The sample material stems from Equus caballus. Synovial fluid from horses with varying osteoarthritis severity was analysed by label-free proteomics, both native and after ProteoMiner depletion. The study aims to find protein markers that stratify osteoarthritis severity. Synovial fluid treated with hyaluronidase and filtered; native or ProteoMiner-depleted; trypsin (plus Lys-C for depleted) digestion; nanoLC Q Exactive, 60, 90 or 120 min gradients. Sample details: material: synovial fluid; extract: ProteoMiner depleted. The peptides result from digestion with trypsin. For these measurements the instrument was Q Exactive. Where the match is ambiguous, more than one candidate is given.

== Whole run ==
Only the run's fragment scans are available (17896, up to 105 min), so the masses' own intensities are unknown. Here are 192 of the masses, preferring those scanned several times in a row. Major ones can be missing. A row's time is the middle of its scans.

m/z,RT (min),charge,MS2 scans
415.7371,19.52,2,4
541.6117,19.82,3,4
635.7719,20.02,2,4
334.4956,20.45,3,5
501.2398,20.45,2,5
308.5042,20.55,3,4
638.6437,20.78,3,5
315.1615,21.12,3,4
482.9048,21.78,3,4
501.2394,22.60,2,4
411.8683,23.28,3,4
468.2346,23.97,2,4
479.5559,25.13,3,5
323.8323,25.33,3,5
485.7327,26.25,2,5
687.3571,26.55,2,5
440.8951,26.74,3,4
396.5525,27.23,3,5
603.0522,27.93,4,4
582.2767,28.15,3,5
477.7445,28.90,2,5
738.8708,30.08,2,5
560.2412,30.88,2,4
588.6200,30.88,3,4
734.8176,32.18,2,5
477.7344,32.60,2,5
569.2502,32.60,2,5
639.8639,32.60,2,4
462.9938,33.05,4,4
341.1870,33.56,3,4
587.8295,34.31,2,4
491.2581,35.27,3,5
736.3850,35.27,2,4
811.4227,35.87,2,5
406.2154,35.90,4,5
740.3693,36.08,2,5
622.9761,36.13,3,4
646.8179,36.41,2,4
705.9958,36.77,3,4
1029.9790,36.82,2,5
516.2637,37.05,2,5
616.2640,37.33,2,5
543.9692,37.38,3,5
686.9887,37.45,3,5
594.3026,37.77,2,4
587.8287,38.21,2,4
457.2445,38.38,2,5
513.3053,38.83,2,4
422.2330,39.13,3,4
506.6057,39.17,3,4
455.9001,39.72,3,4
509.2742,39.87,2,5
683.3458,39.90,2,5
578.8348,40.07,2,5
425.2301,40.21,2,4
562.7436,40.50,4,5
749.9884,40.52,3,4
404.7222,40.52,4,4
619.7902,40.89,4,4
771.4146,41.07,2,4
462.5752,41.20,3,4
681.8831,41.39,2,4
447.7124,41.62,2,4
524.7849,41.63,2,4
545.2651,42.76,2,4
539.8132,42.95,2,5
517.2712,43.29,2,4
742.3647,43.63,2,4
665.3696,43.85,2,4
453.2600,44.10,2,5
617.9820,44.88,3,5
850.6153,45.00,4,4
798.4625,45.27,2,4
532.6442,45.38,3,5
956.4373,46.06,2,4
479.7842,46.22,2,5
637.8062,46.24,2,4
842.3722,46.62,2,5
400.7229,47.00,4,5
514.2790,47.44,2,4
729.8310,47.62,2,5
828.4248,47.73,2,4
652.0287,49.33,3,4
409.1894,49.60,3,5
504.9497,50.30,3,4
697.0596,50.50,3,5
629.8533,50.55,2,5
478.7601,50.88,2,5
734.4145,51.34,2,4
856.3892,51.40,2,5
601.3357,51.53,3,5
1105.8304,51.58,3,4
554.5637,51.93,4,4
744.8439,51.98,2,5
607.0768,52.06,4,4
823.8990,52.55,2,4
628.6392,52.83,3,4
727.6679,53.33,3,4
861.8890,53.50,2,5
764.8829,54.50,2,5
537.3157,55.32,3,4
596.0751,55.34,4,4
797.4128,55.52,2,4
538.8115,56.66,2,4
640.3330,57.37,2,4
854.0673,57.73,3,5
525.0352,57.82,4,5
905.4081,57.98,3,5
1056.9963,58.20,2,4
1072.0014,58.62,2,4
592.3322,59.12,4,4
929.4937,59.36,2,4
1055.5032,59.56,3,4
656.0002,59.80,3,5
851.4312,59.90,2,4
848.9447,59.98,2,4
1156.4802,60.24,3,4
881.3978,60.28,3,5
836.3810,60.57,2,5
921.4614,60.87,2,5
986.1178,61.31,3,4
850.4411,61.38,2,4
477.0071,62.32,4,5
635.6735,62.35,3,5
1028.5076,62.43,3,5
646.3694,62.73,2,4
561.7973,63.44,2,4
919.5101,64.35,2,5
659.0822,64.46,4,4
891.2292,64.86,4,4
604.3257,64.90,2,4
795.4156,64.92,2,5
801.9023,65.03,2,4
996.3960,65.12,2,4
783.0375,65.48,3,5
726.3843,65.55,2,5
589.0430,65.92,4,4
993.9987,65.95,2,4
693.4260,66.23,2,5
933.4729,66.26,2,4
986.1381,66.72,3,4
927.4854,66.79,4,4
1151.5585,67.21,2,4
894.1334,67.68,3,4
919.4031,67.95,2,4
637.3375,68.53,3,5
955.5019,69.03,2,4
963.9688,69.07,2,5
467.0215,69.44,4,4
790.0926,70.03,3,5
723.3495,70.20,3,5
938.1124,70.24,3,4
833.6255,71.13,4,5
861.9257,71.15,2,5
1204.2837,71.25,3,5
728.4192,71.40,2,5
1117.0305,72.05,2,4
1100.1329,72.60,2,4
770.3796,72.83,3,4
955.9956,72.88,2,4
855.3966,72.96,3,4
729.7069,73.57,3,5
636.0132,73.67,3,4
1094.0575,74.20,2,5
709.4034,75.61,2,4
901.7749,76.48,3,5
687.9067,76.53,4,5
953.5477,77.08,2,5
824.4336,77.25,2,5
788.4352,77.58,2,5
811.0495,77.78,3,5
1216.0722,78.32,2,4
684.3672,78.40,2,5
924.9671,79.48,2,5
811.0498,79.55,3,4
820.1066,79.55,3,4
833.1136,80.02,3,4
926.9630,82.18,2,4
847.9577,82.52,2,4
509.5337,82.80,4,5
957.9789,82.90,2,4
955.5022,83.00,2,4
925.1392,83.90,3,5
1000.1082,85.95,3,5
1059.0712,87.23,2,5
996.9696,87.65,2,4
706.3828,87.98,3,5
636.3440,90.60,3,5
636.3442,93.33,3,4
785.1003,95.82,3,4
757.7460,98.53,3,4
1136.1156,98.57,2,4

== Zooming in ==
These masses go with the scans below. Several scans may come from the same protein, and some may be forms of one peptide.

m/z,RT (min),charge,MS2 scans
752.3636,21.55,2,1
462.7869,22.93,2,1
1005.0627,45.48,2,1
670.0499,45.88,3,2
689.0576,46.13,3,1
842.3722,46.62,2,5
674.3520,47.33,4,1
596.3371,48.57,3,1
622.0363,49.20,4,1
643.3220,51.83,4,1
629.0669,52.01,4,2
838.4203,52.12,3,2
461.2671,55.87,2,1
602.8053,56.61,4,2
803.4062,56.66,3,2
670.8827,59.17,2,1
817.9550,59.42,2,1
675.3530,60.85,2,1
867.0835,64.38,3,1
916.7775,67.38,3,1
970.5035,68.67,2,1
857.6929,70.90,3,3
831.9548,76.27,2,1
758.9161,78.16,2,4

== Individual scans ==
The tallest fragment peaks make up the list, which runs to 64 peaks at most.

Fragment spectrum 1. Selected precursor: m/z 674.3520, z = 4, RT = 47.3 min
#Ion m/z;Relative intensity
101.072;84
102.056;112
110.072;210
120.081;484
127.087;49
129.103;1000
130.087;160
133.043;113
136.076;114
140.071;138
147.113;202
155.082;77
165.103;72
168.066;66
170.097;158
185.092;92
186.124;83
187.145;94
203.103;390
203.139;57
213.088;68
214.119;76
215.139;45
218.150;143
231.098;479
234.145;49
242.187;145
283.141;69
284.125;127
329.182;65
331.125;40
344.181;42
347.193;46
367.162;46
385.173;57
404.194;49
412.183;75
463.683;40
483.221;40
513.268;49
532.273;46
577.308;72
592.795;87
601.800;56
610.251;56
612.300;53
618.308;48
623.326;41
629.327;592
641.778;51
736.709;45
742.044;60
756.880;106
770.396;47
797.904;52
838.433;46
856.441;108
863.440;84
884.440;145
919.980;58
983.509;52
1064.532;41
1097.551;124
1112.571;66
Labelled peaks: y1-H2O = 129.103, y6 = 629.327, immonium F = 120.081, b2 = 231.098, a2 = 203.103, immonium H = 110.072, y1 = 147.113, y1-NH3 = 130.087, LK internal = 242.187, y2 = 218.150, PGE internal = 284.125, y10-NH3 = 1097.551, immonium E = 102.056, b8 = 856.441, y13++ = 756.880, TL-CO internal = 187.145, y15++ = 863.440, immonium Q = 101.072, NV-CO internal = 186.124, PG internal = 155.082, NV internal = 214.119, PGQE internal = 412.183, PGQ internal = 283.141, b2-H2O = 213.088, y3-H2O = 329.182, y16++ = 919.980, PGET internal = 385.173, y6-NH3 = 612.300, y14-NH3++ = 797.904, PG-CO internal = 127.087, y5 = 532.273, b8-H2O = 838.433, y3 = 347.193, TL internal = 215.139, b3 = 344.181, PGQEA internal = 483.221
Suggested sequence: TELKPGETLNVNFHLRTDPGQEAK (0.90)

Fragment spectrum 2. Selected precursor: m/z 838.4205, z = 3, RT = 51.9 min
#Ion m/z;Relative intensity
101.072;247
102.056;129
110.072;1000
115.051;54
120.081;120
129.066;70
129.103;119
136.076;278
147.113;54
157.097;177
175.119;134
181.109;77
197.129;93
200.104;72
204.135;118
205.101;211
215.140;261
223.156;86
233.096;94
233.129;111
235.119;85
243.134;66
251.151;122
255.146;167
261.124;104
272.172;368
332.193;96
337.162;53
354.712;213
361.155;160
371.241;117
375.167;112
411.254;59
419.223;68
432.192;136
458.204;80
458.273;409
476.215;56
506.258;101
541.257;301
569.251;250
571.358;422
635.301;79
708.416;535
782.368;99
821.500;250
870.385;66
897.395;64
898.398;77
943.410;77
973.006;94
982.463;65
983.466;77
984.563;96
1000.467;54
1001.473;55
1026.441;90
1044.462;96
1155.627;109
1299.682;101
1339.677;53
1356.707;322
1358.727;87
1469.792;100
Labelled peaks: immonium H = 110.072, y6 = 708.416, y5 = 571.358, y4 = 458.273, y2 = 272.172, y13 = 1356.707, a5 = 541.257, immonium Y = 136.076, TL internal = 215.140, b5 = 569.251, y7 = 821.500, immonium Q = 101.072, y6++ = 354.712, a2 = 205.101, y2-NH3 = 255.146, b3 = 361.155, b4 = 432.192, y1 = 175.119, LH internal = 251.151, y3 = 371.241, PYN internal = 375.167, PY-CO internal = 233.129, y10 = 1155.627, PY internal = 261.124, y12 = 1299.682, y14 = 1469.792, b9 = 1044.462, y8 = 984.563, y18++ = 973.006, b2 = 233.096, VP internal = 197.129, b9-H2O = 1026.441, LH-CO internal = 223.156, HP internal = 235.119, b8 = 943.410, QA internal = 200.104, y7++ = 411.254, PYNT internal = 476.215, GG internal = 115.051, QAH internal = 337.162, y13-NH3 = 1339.677
Suggested sequence: TMQAHPYNTLGGSGNYLHLSVPR (0.99)
Probably mixed in: EIETYHNLLEGGQEDFESSGAGK, 3+, precursor 837.39. Ions: y1 = 147.113, y2 = 204.135, b2 = 243.134, y4 = 332.193, y5 = 419.223, y6 = 506.258, y7 = 635.301, y8 = 782.368, y9 = 897.395

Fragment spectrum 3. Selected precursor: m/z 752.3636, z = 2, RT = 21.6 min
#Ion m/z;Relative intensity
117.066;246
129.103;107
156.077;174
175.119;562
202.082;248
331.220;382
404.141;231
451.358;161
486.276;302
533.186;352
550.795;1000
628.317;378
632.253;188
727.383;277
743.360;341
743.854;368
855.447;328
Labelled peaks: y9++ = 550.795, y1 = 175.119, y2 = 331.220, y5-NH3 = 628.317, p-NH3++ = 743.854, b5 = 533.186, p-H2O++ = 743.360, y7-NH3 = 855.447, y8++ = 486.276, y6-NH3 = 727.383, b2 = 202.082, a1 = 117.066, b4 = 404.141, b6 = 632.253
Suggested sequence: (cam)-SGSDEVQVGQERR (0.75)

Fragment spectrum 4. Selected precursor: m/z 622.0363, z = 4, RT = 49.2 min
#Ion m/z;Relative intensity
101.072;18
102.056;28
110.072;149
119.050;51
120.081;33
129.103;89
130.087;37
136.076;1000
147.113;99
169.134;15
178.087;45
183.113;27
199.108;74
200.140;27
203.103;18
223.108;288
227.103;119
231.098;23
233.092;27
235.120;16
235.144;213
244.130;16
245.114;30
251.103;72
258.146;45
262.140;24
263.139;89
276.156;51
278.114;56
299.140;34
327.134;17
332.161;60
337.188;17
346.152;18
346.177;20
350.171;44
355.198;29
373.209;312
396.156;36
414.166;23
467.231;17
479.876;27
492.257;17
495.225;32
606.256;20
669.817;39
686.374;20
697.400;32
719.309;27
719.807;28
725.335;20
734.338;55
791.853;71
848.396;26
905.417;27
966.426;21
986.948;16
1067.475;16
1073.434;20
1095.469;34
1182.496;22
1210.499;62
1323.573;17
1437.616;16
Labelled peaks: immonium Y = 136.076, y3 = 373.209, YS-CO internal = 223.108, a2 = 235.144, immonium H = 110.072, PE internal = 227.103, y1 = 147.113, b2 = 263.139, y1-H2O = 129.103, PE-CO internal = 199.108, YS internal = 251.103, y12++ = 791.853, b3-H2O = 332.161, YN internal = 278.114, y11++ = 734.338, y2 = 276.156, y2-H2O = 258.146, b3 = 350.171, y10++ = 669.817, y1-NH3 = 130.087, YSY-H2O internal = 396.156, YY-CO internal = 299.140, immonium F = 120.081, b4-H2O = 495.225, y3-H2O = 355.198, immonium E = 102.056, YS-H2O internal = 233.092, y14++ = 905.417, y13++ = 848.396, ET internal = 231.098, YSY internal = 414.166, y11-H2O++ = 725.335, ET-CO internal = 203.103, y4-H2O = 492.257, YY internal = 327.134, HP internal = 235.120, y15++ = 986.948
Suggested sequence: VYSYYNLDETC(cam)TRFYHPEK (0.99)

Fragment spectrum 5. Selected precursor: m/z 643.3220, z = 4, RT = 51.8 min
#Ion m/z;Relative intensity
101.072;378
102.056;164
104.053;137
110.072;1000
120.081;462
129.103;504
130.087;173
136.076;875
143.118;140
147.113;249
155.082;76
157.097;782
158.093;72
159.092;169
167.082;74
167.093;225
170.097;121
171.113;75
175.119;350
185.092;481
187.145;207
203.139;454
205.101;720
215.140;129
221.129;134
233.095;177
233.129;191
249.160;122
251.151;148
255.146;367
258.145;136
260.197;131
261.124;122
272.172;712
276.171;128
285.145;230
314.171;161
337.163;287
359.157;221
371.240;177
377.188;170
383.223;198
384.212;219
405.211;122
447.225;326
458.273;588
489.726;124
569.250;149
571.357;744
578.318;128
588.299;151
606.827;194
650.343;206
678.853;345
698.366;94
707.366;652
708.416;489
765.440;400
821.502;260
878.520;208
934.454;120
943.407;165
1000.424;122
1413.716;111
Against scan 2, the neutral mass is about 57.02 Da heavier. Shared peaks include that scan's b2, b5, b8, y1, y2, y3, y4 and y5. Moved by the same mass, divided by the ion's charge: scan 2's y6 to 765.440, y6++ to 383.223, y7 to 878.520, y13 to 1413.716.
Labelled peaks: immonium H = 110.072, immonium Y = 136.076, y5 = 571.357, a2 = 205.101, y2 = 272.172, y13++ = 707.366, y4 = 458.273, y6 = 765.440, immonium Q = 101.072, y2-NH3 = 255.146, y1 = 175.119, y12++ = 678.853, QAH internal = 337.163, y7 = 878.520, TL-CO internal = 187.145, y11++ = 650.343, y6++ = 383.223, y10++ = 606.827, PY-CO internal = 233.129, b2 = 233.095, y3 = 371.240, b8 = 943.407, b5 = 569.250, LG-CO internal = 143.118, immonium M = 104.053, y4-NH3++ = 221.129, TL internal = 215.140, y9++ = 578.318, PY internal = 261.124, y13 = 1413.716, y13-H2O++ = 698.366, LG internal = 171.113, y1-NH3 = 158.093
Suggested sequence: TMQAHPYNTLGGSGNYLH(cam)LSVPR (0.90)

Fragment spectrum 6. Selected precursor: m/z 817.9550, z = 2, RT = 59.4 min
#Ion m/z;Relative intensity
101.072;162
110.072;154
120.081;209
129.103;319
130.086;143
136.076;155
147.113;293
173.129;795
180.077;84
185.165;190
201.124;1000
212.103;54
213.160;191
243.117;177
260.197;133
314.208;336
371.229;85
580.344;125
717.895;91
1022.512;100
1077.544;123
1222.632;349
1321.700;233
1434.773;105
Labelled peaks: b2 = 201.124, a2 = 173.129, y11 = 1222.632, b3 = 314.208, y1-H2O = 129.103, y1 = 147.113, y12 = 1321.700, VI internal = 213.160, VI-CO internal = 185.165, immonium Q = 101.072, y1-NH3 = 130.086, y2 = 260.197, b10 = 1077.544, y13 = 1434.773, y9 = 1022.512, y13++ = 717.895, y3-NH3 = 371.229
Suggested sequence: TVIVSIETPDGIQIK and a sodium ion in place of a proton (+21.982 Da), position not fixed by the fragments (0.90)

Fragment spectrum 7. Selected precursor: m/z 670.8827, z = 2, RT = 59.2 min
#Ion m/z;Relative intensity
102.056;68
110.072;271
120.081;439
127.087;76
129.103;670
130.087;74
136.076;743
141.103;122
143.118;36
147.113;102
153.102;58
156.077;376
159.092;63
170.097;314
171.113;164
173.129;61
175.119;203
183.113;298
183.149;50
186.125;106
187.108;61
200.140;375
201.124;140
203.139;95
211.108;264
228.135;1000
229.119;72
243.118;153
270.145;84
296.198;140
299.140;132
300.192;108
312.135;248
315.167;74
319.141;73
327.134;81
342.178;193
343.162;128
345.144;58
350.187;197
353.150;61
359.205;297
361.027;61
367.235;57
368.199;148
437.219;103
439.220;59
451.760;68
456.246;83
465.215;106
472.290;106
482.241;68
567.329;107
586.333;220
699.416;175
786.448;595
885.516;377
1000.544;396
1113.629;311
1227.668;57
Labelled peaks: b2 = 228.135, y7 = 786.448, y9 = 1000.544, y8 = 885.516, a2 = 200.140, y10 = 1113.629, SI-H2O internal = 183.113, y3 = 359.205, b2-NH3 = 211.108, y5 = 586.333, y1 = 175.119, y3-NH3 = 342.178, y6 = 699.416, SI internal = 201.124, NLD internal = 343.162, VSI internal = 300.192, y4 = 472.290, b4 = 456.246, SIN internal = 315.167, LD internal = 229.119, VS internal = 187.108, SI-CO internal = 173.129, b4-NH3 = 439.220, y11 = 1227.668
Suggested sequence: LNLDVSINLPSR (0.99)

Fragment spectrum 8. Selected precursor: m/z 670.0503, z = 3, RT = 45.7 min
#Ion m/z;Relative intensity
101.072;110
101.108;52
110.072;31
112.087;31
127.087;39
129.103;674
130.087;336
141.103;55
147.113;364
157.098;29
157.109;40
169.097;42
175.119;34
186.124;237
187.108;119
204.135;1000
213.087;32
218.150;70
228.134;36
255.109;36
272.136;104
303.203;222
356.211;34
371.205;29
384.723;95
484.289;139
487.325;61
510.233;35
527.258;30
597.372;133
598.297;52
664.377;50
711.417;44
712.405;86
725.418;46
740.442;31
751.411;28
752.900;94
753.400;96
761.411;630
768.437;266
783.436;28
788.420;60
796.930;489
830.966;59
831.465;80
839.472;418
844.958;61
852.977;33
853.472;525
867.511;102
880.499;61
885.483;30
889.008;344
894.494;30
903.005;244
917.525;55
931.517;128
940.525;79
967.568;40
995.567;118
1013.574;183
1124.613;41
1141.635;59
Labelled peaks: y2 = 204.135, y1-H2O = 129.103, b14++ = 761.411, b16++ = 853.472, b15++ = 796.930, y1 = 147.113, y1-NH3 = 130.087, b7 = 768.437, b17++ = 903.005, y2-H2O = 186.124, y3 = 303.203, y10 = 1013.574, b4 = 484.289, b5 = 597.372, b18++ = 931.517, y2-NH3 = 187.108, b9 = 995.567, immonium Q = 101.072, b2 = 272.136, b8 = 867.511, b14-NH3++ isotope = 753.400, b7++ = 384.723, b14-NH3++ = 752.900, b16-NH3++ = 844.958, y5 = 487.325, b15-NH3++ = 788.420, y11 = 1141.635, PSRADA internal = 598.297, immonium K = 101.108, p-NH3+++ = 664.377, b6 = 711.417, y11-NH3 = 1124.613, a9 = 967.568, LN internal = 228.134, b2-NH3 = 255.109, b6++ = 356.211, immonium R-NH3 = 112.087, a7 = 740.442, b17-NH3++ = 894.494, PSRAD internal = 527.258, GV internal = 157.098, b3 = 371.205, b7-NH3 = 751.411
Suggested sequence: RDVLLNGVQPSRADALVGK (0.99)

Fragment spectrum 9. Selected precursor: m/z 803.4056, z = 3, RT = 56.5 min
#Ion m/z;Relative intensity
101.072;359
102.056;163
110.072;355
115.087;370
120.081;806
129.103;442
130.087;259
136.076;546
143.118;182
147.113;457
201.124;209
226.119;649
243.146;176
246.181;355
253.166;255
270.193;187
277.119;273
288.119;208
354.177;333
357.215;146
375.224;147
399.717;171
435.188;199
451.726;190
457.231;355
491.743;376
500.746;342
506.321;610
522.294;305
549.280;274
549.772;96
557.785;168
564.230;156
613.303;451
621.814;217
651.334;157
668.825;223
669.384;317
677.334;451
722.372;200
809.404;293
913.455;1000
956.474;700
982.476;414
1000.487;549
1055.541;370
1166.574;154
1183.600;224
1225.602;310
Labelled peaks: b7 = 913.455, immonium F = 120.081, y8 = 956.474, PQ internal = 226.119, b4 = 506.321, b8 = 1000.487, immonium Y = 136.076, y1 = 147.113, b10++ = 613.303, b11++ = 677.334, y1-H2O = 129.103, b8-H2O = 982.476, b8-H2O++ = 491.743, y9 = 1055.541, immonium Q = 101.072, y2 = 246.181, b7++ = 457.231, immonium H = 110.072, b8++ = 500.746, PQQ internal = 354.177, b5 = 669.384, b10 = 1225.602, y4 = 522.294, y7 = 809.404, EF internal = 277.119, y1-NH3 = 130.087, b2-NH3 = 253.166, y10 = 1183.600, b11-NH3++ = 668.825, SAE internal = 288.119, y6 = 722.372, FSAE internal = 435.188, b2 = 270.193, b6++ = 399.717, immonium E = 102.056, y5 = 651.334, y10-NH3 = 1166.574, y3 = 375.224, y3-H2O = 357.215
Suggested sequence: IRVHYEDSPQQVFSAEFEVK (0.99)

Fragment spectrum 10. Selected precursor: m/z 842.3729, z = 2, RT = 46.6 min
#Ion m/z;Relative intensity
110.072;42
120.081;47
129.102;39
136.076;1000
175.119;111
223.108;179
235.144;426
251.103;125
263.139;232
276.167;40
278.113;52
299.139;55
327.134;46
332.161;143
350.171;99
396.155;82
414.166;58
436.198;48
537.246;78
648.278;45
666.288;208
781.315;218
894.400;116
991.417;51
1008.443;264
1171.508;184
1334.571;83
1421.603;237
Labelled peaks: immonium Y = 136.076, a2 = 235.144, y8 = 1008.443, y11 = 1421.603, b2 = 263.139, y6 = 781.315, y5 = 666.288, y9 = 1171.508, YS-CO internal = 223.108, b3-H2O = 332.161, YS internal = 251.103, y7 = 894.400, y1 = 175.119, b3 = 350.171, y10 = 1334.571, YSY-H2O internal = 396.155, y4 = 537.246, YSY internal = 414.166, YY-CO internal = 299.139, YN internal = 278.113, y8-NH3 = 991.417, y3 = 436.198, YY internal = 327.134, y5-H2O = 648.278, y2 = 276.167
Suggested sequence: VYSYYNLDETC(cam)TR (0.99)

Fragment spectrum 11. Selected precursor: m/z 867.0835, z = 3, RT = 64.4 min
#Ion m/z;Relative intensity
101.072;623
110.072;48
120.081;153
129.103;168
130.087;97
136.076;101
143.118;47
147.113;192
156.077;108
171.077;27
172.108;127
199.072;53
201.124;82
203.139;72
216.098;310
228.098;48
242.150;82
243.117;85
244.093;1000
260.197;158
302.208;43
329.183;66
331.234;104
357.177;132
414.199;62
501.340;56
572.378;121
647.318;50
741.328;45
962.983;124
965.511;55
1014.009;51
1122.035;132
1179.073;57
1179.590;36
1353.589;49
Labelled peaks: b2 = 244.093, a1 = 101.072, a2 = 216.098, y1 = 147.113, y1-H2O = 129.103, y2 = 260.197, immonium F = 120.081, b3 = 357.177, y22++ = 1122.035, y19++ = 962.983, y6 = 572.378, y3 = 331.234, immonium Y = 136.076, y1-NH3 = 130.087, AGL internal = 242.150, a3 = 329.183, b4 = 414.199, y5 = 501.340, y9 = 965.511
Suggested sequence: (cam)-ADIGC(cam)TPGSGRDYAGVFMDAGLALK (0.40)

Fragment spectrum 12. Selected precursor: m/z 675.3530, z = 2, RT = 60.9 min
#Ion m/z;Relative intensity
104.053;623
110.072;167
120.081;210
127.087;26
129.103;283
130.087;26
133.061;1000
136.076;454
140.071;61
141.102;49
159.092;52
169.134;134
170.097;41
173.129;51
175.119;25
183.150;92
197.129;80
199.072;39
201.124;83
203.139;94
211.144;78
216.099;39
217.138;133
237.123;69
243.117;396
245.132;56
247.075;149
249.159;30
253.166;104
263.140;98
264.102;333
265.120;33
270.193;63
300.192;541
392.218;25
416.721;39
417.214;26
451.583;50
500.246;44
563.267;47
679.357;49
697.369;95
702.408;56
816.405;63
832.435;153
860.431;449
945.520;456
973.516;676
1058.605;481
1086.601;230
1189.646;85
Labelled peaks: y1 = 133.061, b7 = 973.516, immonium M = 104.053, a8 = 1058.605, a7 = 945.520, immonium Y = 136.076, b6 = 860.431, y2 = 264.102, b8 = 1086.601, a6 = 832.435, y2-NH3 = 247.075, IM-CO internal = 217.138, b2-NH3 = 253.166, b5 = 697.369, YT-CO internal = 237.123, b2 = 270.193, IM internal = 245.132, b5-H2O = 679.357, YT internal = 265.120
Suggested sequence: IRYYTYLIMN (0.99)

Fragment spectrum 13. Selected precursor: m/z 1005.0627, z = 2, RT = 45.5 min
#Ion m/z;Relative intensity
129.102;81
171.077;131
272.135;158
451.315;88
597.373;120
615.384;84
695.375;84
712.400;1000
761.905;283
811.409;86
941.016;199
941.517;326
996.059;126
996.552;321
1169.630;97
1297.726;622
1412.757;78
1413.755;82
Against scan 8, the neutral mass is about 0.98 Da heavier. Recurring here: that scan's b2 and b5. Moved by the same mass, divided by the ion's charge: scan 8's b6 to 712.400, b9 to 996.552, b14++ to 761.905.
Labelled peaks: b6 = 712.400, y13 = 1297.726, b9 = 996.552, b14++ = 761.905, b2 = 272.135, p-H2O++ = 996.059, b5 = 597.373, b6-NH3 = 695.375, y14 isotope = 1413.755, y1-H2O = 129.102, y14 = 1412.757
Suggested sequence: RDVLLN(deam)GVQPSRADALVGK (0.90)

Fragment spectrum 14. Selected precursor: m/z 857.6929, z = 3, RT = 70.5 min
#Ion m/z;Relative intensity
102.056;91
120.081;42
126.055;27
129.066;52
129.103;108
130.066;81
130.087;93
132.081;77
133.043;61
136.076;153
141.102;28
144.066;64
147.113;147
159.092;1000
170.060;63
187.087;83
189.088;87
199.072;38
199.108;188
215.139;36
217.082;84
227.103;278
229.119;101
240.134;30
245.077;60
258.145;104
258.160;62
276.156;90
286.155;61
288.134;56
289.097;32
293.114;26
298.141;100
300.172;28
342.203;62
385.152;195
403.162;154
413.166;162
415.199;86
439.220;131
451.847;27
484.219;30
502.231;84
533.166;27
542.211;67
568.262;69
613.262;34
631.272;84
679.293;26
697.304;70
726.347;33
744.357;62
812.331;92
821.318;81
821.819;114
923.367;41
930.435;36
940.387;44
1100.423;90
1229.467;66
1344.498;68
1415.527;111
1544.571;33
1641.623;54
Labelled peaks: immonium W = 159.092, PE internal = 227.103, b3-H2O = 385.152, PE-CO internal = 199.108, PEAD internal = 413.166, b3 = 403.162, immonium Y = 136.076, y1 = 147.113, y3 = 439.220, y13++ isotope = 821.819, y11 = 1415.527, y1-H2O = 129.103, y2-H2O = 258.145, VE internal = 229.119, PEA internal = 298.141, y1-NH3 = 130.087, y6 = 812.331, immonium E = 102.056, y8 = 1100.423, y2 = 276.156, a2 = 189.088, WVE internal = 415.199, b2 = 217.082, b5 = 631.272, b4 = 502.231, y13++ = 821.318, y5 = 697.304, y4 = 568.262, y10 = 1344.498, PEADE internal = 542.211, y9 = 1229.467, VEL internal = 342.203, WV-CO internal = 258.160, b6 = 744.357, WV internal = 286.155, immonium C(cam) = 133.043, DE internal = 245.077, TW internal = 288.134, y13 = 1641.623, y7 = 940.387, y7-NH3 = 923.367, b2-H2O = 199.072, b7 = 930.435, b5-H2O = 613.262, y12 = 1544.571, b6-H2O = 726.347, C(cam)Q internal = 289.097, b4-H2O = 484.219, LW internal = 300.172, DEC(cam)Q internal = 533.166, y5-H2O = 679.293, EY internal = 293.114
Suggested sequence: DTWVELWPEADEC(cam)QDEEYEK (0.99)

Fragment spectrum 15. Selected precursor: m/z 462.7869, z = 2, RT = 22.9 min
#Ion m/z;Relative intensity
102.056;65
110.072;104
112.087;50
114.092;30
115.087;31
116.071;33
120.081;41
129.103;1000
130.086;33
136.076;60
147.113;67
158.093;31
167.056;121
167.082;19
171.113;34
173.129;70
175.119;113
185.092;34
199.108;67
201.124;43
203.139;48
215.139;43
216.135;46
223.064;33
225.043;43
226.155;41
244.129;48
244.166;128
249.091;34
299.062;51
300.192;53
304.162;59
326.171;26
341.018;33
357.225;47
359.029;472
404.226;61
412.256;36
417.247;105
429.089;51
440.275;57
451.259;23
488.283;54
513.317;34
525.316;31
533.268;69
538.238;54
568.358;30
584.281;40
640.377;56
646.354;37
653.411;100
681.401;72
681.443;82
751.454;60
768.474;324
Labelled peaks: a1 = 129.103, y7 = 768.474, y2 = 244.166, a6 = 653.411, y6 = 681.443, b6 = 681.401, SI-CO internal = 173.129, y1 = 147.113, y7-NH3 = 751.454, immonium R-NH3 = 112.087, b2 = 244.129, SIR internal = 357.225, a2 = 216.135, SI internal = 201.124, y2-H2O = 226.155, y4 = 412.256, b4 = 513.317, y1-NH3 = 130.086, y5 = 568.358
Suggested sequence: (cam)-VSIRPAPK (0.85)

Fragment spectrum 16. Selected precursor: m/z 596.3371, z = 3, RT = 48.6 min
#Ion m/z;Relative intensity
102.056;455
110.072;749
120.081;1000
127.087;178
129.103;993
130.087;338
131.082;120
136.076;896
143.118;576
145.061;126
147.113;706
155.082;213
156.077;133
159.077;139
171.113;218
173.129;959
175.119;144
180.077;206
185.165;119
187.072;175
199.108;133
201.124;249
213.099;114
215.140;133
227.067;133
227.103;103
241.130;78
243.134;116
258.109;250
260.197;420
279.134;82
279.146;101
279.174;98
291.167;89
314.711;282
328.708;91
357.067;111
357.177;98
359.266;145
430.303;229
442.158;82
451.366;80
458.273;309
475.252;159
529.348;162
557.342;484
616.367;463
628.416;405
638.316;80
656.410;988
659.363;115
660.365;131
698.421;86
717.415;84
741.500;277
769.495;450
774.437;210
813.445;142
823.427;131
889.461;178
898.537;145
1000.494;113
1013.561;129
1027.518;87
Labelled peaks: y1-H2O = 129.103, b6 = 656.410, a2 = 173.129, y1 = 147.113, b5 = 557.342, y6 = 616.367, immonium E = 102.056, b7 = 769.495, y2 = 260.197, a6 = 628.416, y1-NH3 = 130.087, b4 = 458.273, a7 = 741.500, GEA internal = 258.109, b2 = 201.124, y4 = 430.303, y8 = 774.437, y9 = 889.461, a5 = 529.348, b8 = 898.537, y3 = 359.266, b9 = 1013.561, y10-H2O = 1000.494, b5++ = 279.174, GEAV internal = 357.177, b6++ = 328.708, y7 = 717.415
Suggested sequence: SLTRVVIEDGTGEAVLK (0.99)

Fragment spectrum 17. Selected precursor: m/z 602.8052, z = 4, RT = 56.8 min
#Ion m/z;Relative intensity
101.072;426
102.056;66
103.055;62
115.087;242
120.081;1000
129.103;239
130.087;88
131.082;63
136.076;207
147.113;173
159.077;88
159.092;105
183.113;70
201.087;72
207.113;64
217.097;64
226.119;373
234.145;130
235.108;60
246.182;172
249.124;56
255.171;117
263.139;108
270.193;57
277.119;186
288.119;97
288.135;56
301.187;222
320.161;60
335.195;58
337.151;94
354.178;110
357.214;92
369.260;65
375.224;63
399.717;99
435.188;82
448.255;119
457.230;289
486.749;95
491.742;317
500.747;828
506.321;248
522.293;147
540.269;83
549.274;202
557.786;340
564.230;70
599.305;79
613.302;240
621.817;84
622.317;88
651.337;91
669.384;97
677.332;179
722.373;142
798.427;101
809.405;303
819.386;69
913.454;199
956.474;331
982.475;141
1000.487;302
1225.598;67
The same neutral mass as scan 9, in a different charge state and at about the same time. The peaks in common include scan 9's y1, y2, y3, y4, y5, y6, y7 and y8.
Labelled peaks: immonium F = 120.081, b8++ = 500.747, immonium Q = 101.072, PQ internal = 226.119, y8 = 956.474, b8-H2O++ = 491.742, y7 = 809.405, b8 = 1000.487, b7++ = 457.230, b4 = 506.321, b10++ = 613.302, y1-H2O = 129.103, immonium Y = 136.076, b9++ = 549.274, b7 = 913.454, EF internal = 277.119, b11++ = 677.332, y1 = 147.113, y2 = 246.182, y4 = 522.293, y6 = 722.373, b8-H2O = 982.475, PQQ internal = 354.178, b6 = 798.427, b6++ = 399.717, b5 = 669.384, SAE internal = 288.119, y3-H2O = 357.214, y5 = 651.337, y1-NH3 = 130.087, SA internal = 159.077, b9-H2O++ = 540.269, FSAE internal = 435.188, AE internal = 201.087, b10 = 1225.598, immonium E = 102.056, b3 = 369.260, FS-H2O internal = 217.097, FS-CO internal = 207.113, SA-CO internal = 131.082, y3 = 375.224, FS internal = 235.108, b5++ = 335.195, b2 = 270.193, EF-CO internal = 249.124
Suggested sequence: IRVHYEDSPQQVFSAEFEVK (0.99)

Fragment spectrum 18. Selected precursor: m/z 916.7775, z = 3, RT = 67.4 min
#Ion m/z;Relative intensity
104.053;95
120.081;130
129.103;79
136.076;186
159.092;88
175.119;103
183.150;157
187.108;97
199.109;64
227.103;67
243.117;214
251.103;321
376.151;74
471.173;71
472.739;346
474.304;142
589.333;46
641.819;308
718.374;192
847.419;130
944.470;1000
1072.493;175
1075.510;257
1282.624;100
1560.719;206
Labelled peaks: y8 = 944.470, y8++ = 472.739, a2 = 251.103, y9 = 1075.510, b14 = 1560.719, y6 = 718.374, immonium Y = 136.076, y4 = 474.304, y7 = 847.419, y1 = 175.119, VS internal = 187.108, immonium M = 104.053, b3 = 376.151, PEED internal = 471.173, PE internal = 227.103, PE-CO internal = 199.109, y5 = 589.333
Suggested sequence: DYPLGLARSDLDEDIMPEEDIVSR (0.90)

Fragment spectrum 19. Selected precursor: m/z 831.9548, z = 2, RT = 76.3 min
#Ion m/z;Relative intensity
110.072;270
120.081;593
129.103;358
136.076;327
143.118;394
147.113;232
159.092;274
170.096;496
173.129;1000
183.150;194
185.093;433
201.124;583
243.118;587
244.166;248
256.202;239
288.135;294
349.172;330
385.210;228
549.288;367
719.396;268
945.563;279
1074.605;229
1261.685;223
Labelled peaks: a2 = 173.129, b2 = 201.124, y5 = 549.288, y1-H2O = 129.103, y3 = 349.172, TW internal = 288.135, y9 = 945.563, immonium W = 159.092, y7 = 719.396, y1 = 147.113, y10 = 1074.605, b4-H2O = 385.210
Suggested sequence: SITTWEILAVSLSDK (0.99)

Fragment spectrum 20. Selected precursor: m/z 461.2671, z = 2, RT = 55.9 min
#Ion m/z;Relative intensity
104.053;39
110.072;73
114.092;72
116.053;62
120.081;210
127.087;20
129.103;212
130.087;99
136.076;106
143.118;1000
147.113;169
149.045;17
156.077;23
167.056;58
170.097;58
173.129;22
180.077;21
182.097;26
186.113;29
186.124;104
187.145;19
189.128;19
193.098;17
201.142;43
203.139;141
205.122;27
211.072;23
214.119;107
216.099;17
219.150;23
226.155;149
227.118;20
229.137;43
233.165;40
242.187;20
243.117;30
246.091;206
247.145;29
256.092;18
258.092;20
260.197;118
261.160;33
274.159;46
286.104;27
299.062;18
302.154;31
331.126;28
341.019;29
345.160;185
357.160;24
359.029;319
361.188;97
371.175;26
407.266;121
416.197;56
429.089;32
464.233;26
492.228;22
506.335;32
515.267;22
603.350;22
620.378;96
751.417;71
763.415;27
Labelled peaks: a1 = 143.118, y1-H2O = 129.103, immonium F = 120.081, MN internal = 246.091, MNV internal = 345.160, y1 = 147.113, y3 = 407.266, y2 = 260.197, NV internal = 214.119, NV-CO internal = 186.124, y1-NH3 = 130.087, NVF internal = 361.188, y5 = 620.378, y6 = 751.417, b3 = 416.197, a2 = 274.159, FL-CO internal = 233.165, immonium M = 104.053, FL internal = 261.160, y4 = 506.335, b2 = 302.154, VF internal = 247.145, VF-CO internal = 219.150, MNVF internal = 492.228, b4 = 515.267, y5-NH3 = 603.350, y2-H2O = 242.187
Suggested sequence: (cam)-LMNVFLK (0.45); (cam)-IMNVFLK (0.45)
The sequence fits with Ile and with Leu.

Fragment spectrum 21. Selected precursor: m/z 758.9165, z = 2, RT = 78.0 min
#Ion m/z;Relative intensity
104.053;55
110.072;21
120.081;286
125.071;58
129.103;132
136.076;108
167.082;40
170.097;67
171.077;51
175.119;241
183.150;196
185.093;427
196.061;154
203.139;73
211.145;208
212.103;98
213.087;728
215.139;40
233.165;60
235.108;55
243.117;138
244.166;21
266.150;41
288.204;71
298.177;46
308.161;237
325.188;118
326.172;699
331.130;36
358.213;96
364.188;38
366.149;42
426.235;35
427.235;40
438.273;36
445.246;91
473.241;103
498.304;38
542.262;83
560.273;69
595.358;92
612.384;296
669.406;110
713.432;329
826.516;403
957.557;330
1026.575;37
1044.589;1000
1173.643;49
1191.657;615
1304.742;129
Labelled peaks: y9 = 1044.589, b2 = 213.087, b3 = 326.172, y10 = 1191.657, a2 = 185.093, y7 = 826.516, y8 = 957.557, y6 = 713.432, y5 = 612.384, immonium F = 120.081, y1 = 175.119, b3-H2O = 308.161, PL internal = 211.145, PL-CO internal = 183.150, y11 = 1304.742, PNI internal = 325.188, b4 = 473.241, PN internal = 212.103, PLF internal = 358.213, y5-NH3 = 595.358, a4 = 445.246, b5-H2O = 542.262, y2 = 288.204, b5 = 560.273, FS internal = 235.108, immonium M = 104.053, y10-H2O = 1173.643, a3 = 298.177, FSM internal = 366.149, IT internal = 215.139, y4-NH3 = 498.304, y9-H2O = 1026.575, PNIL internal = 438.273, ITPN internal = 426.235
Suggested sequence: DPLFSMITPNILR (0.99)

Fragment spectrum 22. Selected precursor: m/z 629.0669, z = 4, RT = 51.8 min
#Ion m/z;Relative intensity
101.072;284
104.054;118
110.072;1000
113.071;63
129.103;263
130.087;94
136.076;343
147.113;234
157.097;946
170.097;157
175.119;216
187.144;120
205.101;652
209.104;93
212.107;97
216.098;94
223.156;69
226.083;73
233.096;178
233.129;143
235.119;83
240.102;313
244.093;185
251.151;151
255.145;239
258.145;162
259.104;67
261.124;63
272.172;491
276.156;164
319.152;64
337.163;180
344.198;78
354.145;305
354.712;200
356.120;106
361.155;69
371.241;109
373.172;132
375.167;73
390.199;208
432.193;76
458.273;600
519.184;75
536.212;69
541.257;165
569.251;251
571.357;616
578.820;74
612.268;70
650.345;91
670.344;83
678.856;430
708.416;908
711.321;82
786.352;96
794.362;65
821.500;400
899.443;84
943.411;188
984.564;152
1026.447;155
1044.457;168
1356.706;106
Same neutral mass as scan 2, at another charge and at about the same time. The peaks in common include scan 2's y3, y4, y5, y6, y6++, y7, y8 and y13.
Labelled peaks: immonium H = 110.072, y6 = 708.416, a2 = 205.101, y5 = 571.357, y4 = 458.273, y2 = 272.172, y13++ = 678.856, y7 = 821.500, immonium Y = 136.076, immonium Q = 101.072, b5 = 569.251, y2-NH3 = 255.145, y1 = 175.119, y6++ = 354.712, b8 = 943.411, QAH internal = 337.163, b2 = 233.096, b9 = 1044.457, a5 = 541.257, b9-H2O = 1026.447, y8 = 984.564, LH internal = 251.151, PY-CO internal = 233.129, immonium M = 104.054, y3 = 371.241, y13 = 1356.706, NT internal = 216.098, AH internal = 209.104, y12++ = 650.345, HP internal = 235.119, y13-NH3++ = 670.344, b4 = 432.193, PYN internal = 375.167, b3 = 361.155, LH-CO internal = 223.156, SGN internal = 259.104, PY internal = 261.124
Suggested sequence: TMQAHPYNTLGGSGNYLHLSVPR (0.99)

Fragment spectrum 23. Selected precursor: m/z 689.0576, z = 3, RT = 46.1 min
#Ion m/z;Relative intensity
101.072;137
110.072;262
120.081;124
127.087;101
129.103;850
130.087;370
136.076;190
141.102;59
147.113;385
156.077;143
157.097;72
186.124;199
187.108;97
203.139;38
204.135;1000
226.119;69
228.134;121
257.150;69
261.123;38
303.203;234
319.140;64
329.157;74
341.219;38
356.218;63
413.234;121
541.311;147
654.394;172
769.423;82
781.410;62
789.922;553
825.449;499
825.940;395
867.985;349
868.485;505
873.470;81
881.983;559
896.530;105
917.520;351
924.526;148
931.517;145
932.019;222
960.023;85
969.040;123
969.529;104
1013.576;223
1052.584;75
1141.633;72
Labelled peaks: y2 = 204.135, y1-H2O = 129.103, b16++ = 881.983, b14++ = 789.922, y1 = 147.113, y1-NH3 = 130.087, y18-H2O++ = 917.520, y3 = 303.203, y10 = 1013.576, b17++ isotope = 932.019, y2-H2O = 186.124, b5 = 654.394, b8 = 924.526, b4 = 541.311, b17++ = 931.517, b2-H2O++ = 156.077, immonium Q = 101.072, b7++ = 413.234, LN internal = 228.134, a8 = 896.530, y2-NH3 = 187.108, b18++ = 960.023, b16-NH3++ = 873.470, b9 = 1052.584, b2 = 329.157, y11 = 1141.633, GV internal = 157.097, QP internal = 226.119, b14-NH3++ = 781.410, LLN internal = 341.219
Suggested sequence: (cam)-RDVLLNGVQPSRADALVGK (0.45); RD(cam)VLLNGVQPSRADALVGK (0.20)
Same sequence; the site is what is uncertain.

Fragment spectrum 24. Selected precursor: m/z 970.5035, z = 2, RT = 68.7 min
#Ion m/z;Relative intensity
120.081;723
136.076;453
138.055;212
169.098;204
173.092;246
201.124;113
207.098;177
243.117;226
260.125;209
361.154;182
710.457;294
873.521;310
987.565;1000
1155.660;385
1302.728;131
Labelled peaks: b8 = 987.565, immonium F = 120.081, immonium Y = 136.076, b10 = 1155.660, b7 = 873.521, b6 = 710.457, AT internal = 173.092, y3-H2O = 260.125, PA internal = 169.098, C(cam)SL internal = 361.154, y2 = 207.098, b11 = 1302.728, SL internal = 201.124
Suggested sequence: VRVELLYNPAFC(cam)SLATS (0.90)

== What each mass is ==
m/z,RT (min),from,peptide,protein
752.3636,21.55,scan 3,(cam)-SGSDEVQVGQERR (uncertain),"Complement C3 (A0A9L0RG95), if the peptide is right"
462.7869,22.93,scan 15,(cam)-VSIRPAPK,Complement C3 (A0A9L0RG95)
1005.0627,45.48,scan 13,RDVLLN(deam)GVQPSRADALVGK,Complement C3 (A0A9L0RG95)
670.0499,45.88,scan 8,RDVLLNGVQPSRADALVGK,Complement C3 (A0A9L0RG95)
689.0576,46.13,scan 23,(cam)-RDVLLNGVQPSRADALVGK (only a guess),"Complement C3 (A0A9L0RG95), if the peptide is right"
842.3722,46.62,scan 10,VYSYYNLDETC(cam)TR,Complement C3 (A0A9L0RG95)
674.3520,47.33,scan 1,TELKPGETLNVNFHLRTDPGQEAK,Complement C3 (A0A9L0RG95)
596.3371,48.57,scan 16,SLTRVVIEDGTGEAVLK,Complement C3 (A0A9L0RG95)
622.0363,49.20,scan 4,VYSYYNLDETC(cam)TRFYHPEK,Complement C3 (A0A9L0RG95)
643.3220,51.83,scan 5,TMQAHPYNTLGGSGNYLH(cam)LSVPR,Complement C3 (A0A9L0RG95)
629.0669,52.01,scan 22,TMQAHPYNTLGGSGNYLHLSVPR,Complement C3 (A0A9L0RG95)
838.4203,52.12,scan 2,TMQAHPYNTLGGSGNYLHLSVPR,Complement C3 (A0A9L0RG95)
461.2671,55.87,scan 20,(cam)-LMNVFLK (I or L uncertain),Complement C3 (A0A9L0RG95)
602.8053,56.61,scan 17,IRVHYEDSPQQVFSAEFEVK,Complement C3 (A0A9L0RG95)
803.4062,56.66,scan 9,IRVHYEDSPQQVFSAEFEVK,Complement C3 (A0A9L0RG95)
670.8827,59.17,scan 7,LNLDVSINLPSR,Complement C3 (A0A9L0RG95)
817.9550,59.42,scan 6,TVIVSIETPDGIQIK + a sodium ion in place of a proton (+21.982 Da) (site open),Complement C3 (A0A9L0RG95)
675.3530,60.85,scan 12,IRYYTYLIMN,Complement C3 (A0A9L0RG95)
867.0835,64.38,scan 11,(cam)-ADIGC(cam)TPGSGRDYAGVFMDAGLALK (only a guess),"Complement C3 (A0A9L0RG95), if the peptide is right"
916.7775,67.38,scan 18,DYPLGLARSDLDEDIMPEEDIVSR,Complement C3 (A0A9L0RG95)
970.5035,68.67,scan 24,VRVELLYNPAFC(cam)SLATS,Complement C3 (A0A9L0RG95)
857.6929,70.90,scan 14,DTWVELWPEADEC(cam)QDEEYEK,Complement C3 (A0A9L0RG95)
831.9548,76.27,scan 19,SITTWEILAVSLSDK,Complement C3 (A0A9L0RG95)
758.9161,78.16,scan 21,DPLFSMITPNILR,Complement C3 (A0A9L0RG95)

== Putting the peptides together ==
- Scans 1, 2, 4, 5, 6, 7, 8, 9, 10, 12, 13, 14, 15, 16, 17, 18, 19, 20, 21, 22 and 24: 17 peptides of Complement C3 (C3, A0A9L0RG95). These scans cover residues 97-109, 235-249, 279-298, 360-395, 512-568, 814-837, 863-869, 871-885, 935-951, 1365-1376, 1438-1445, 1552-1570 and 1698-1717 of its 1736 residues. Scans 3, 11 and 23 may belong here too.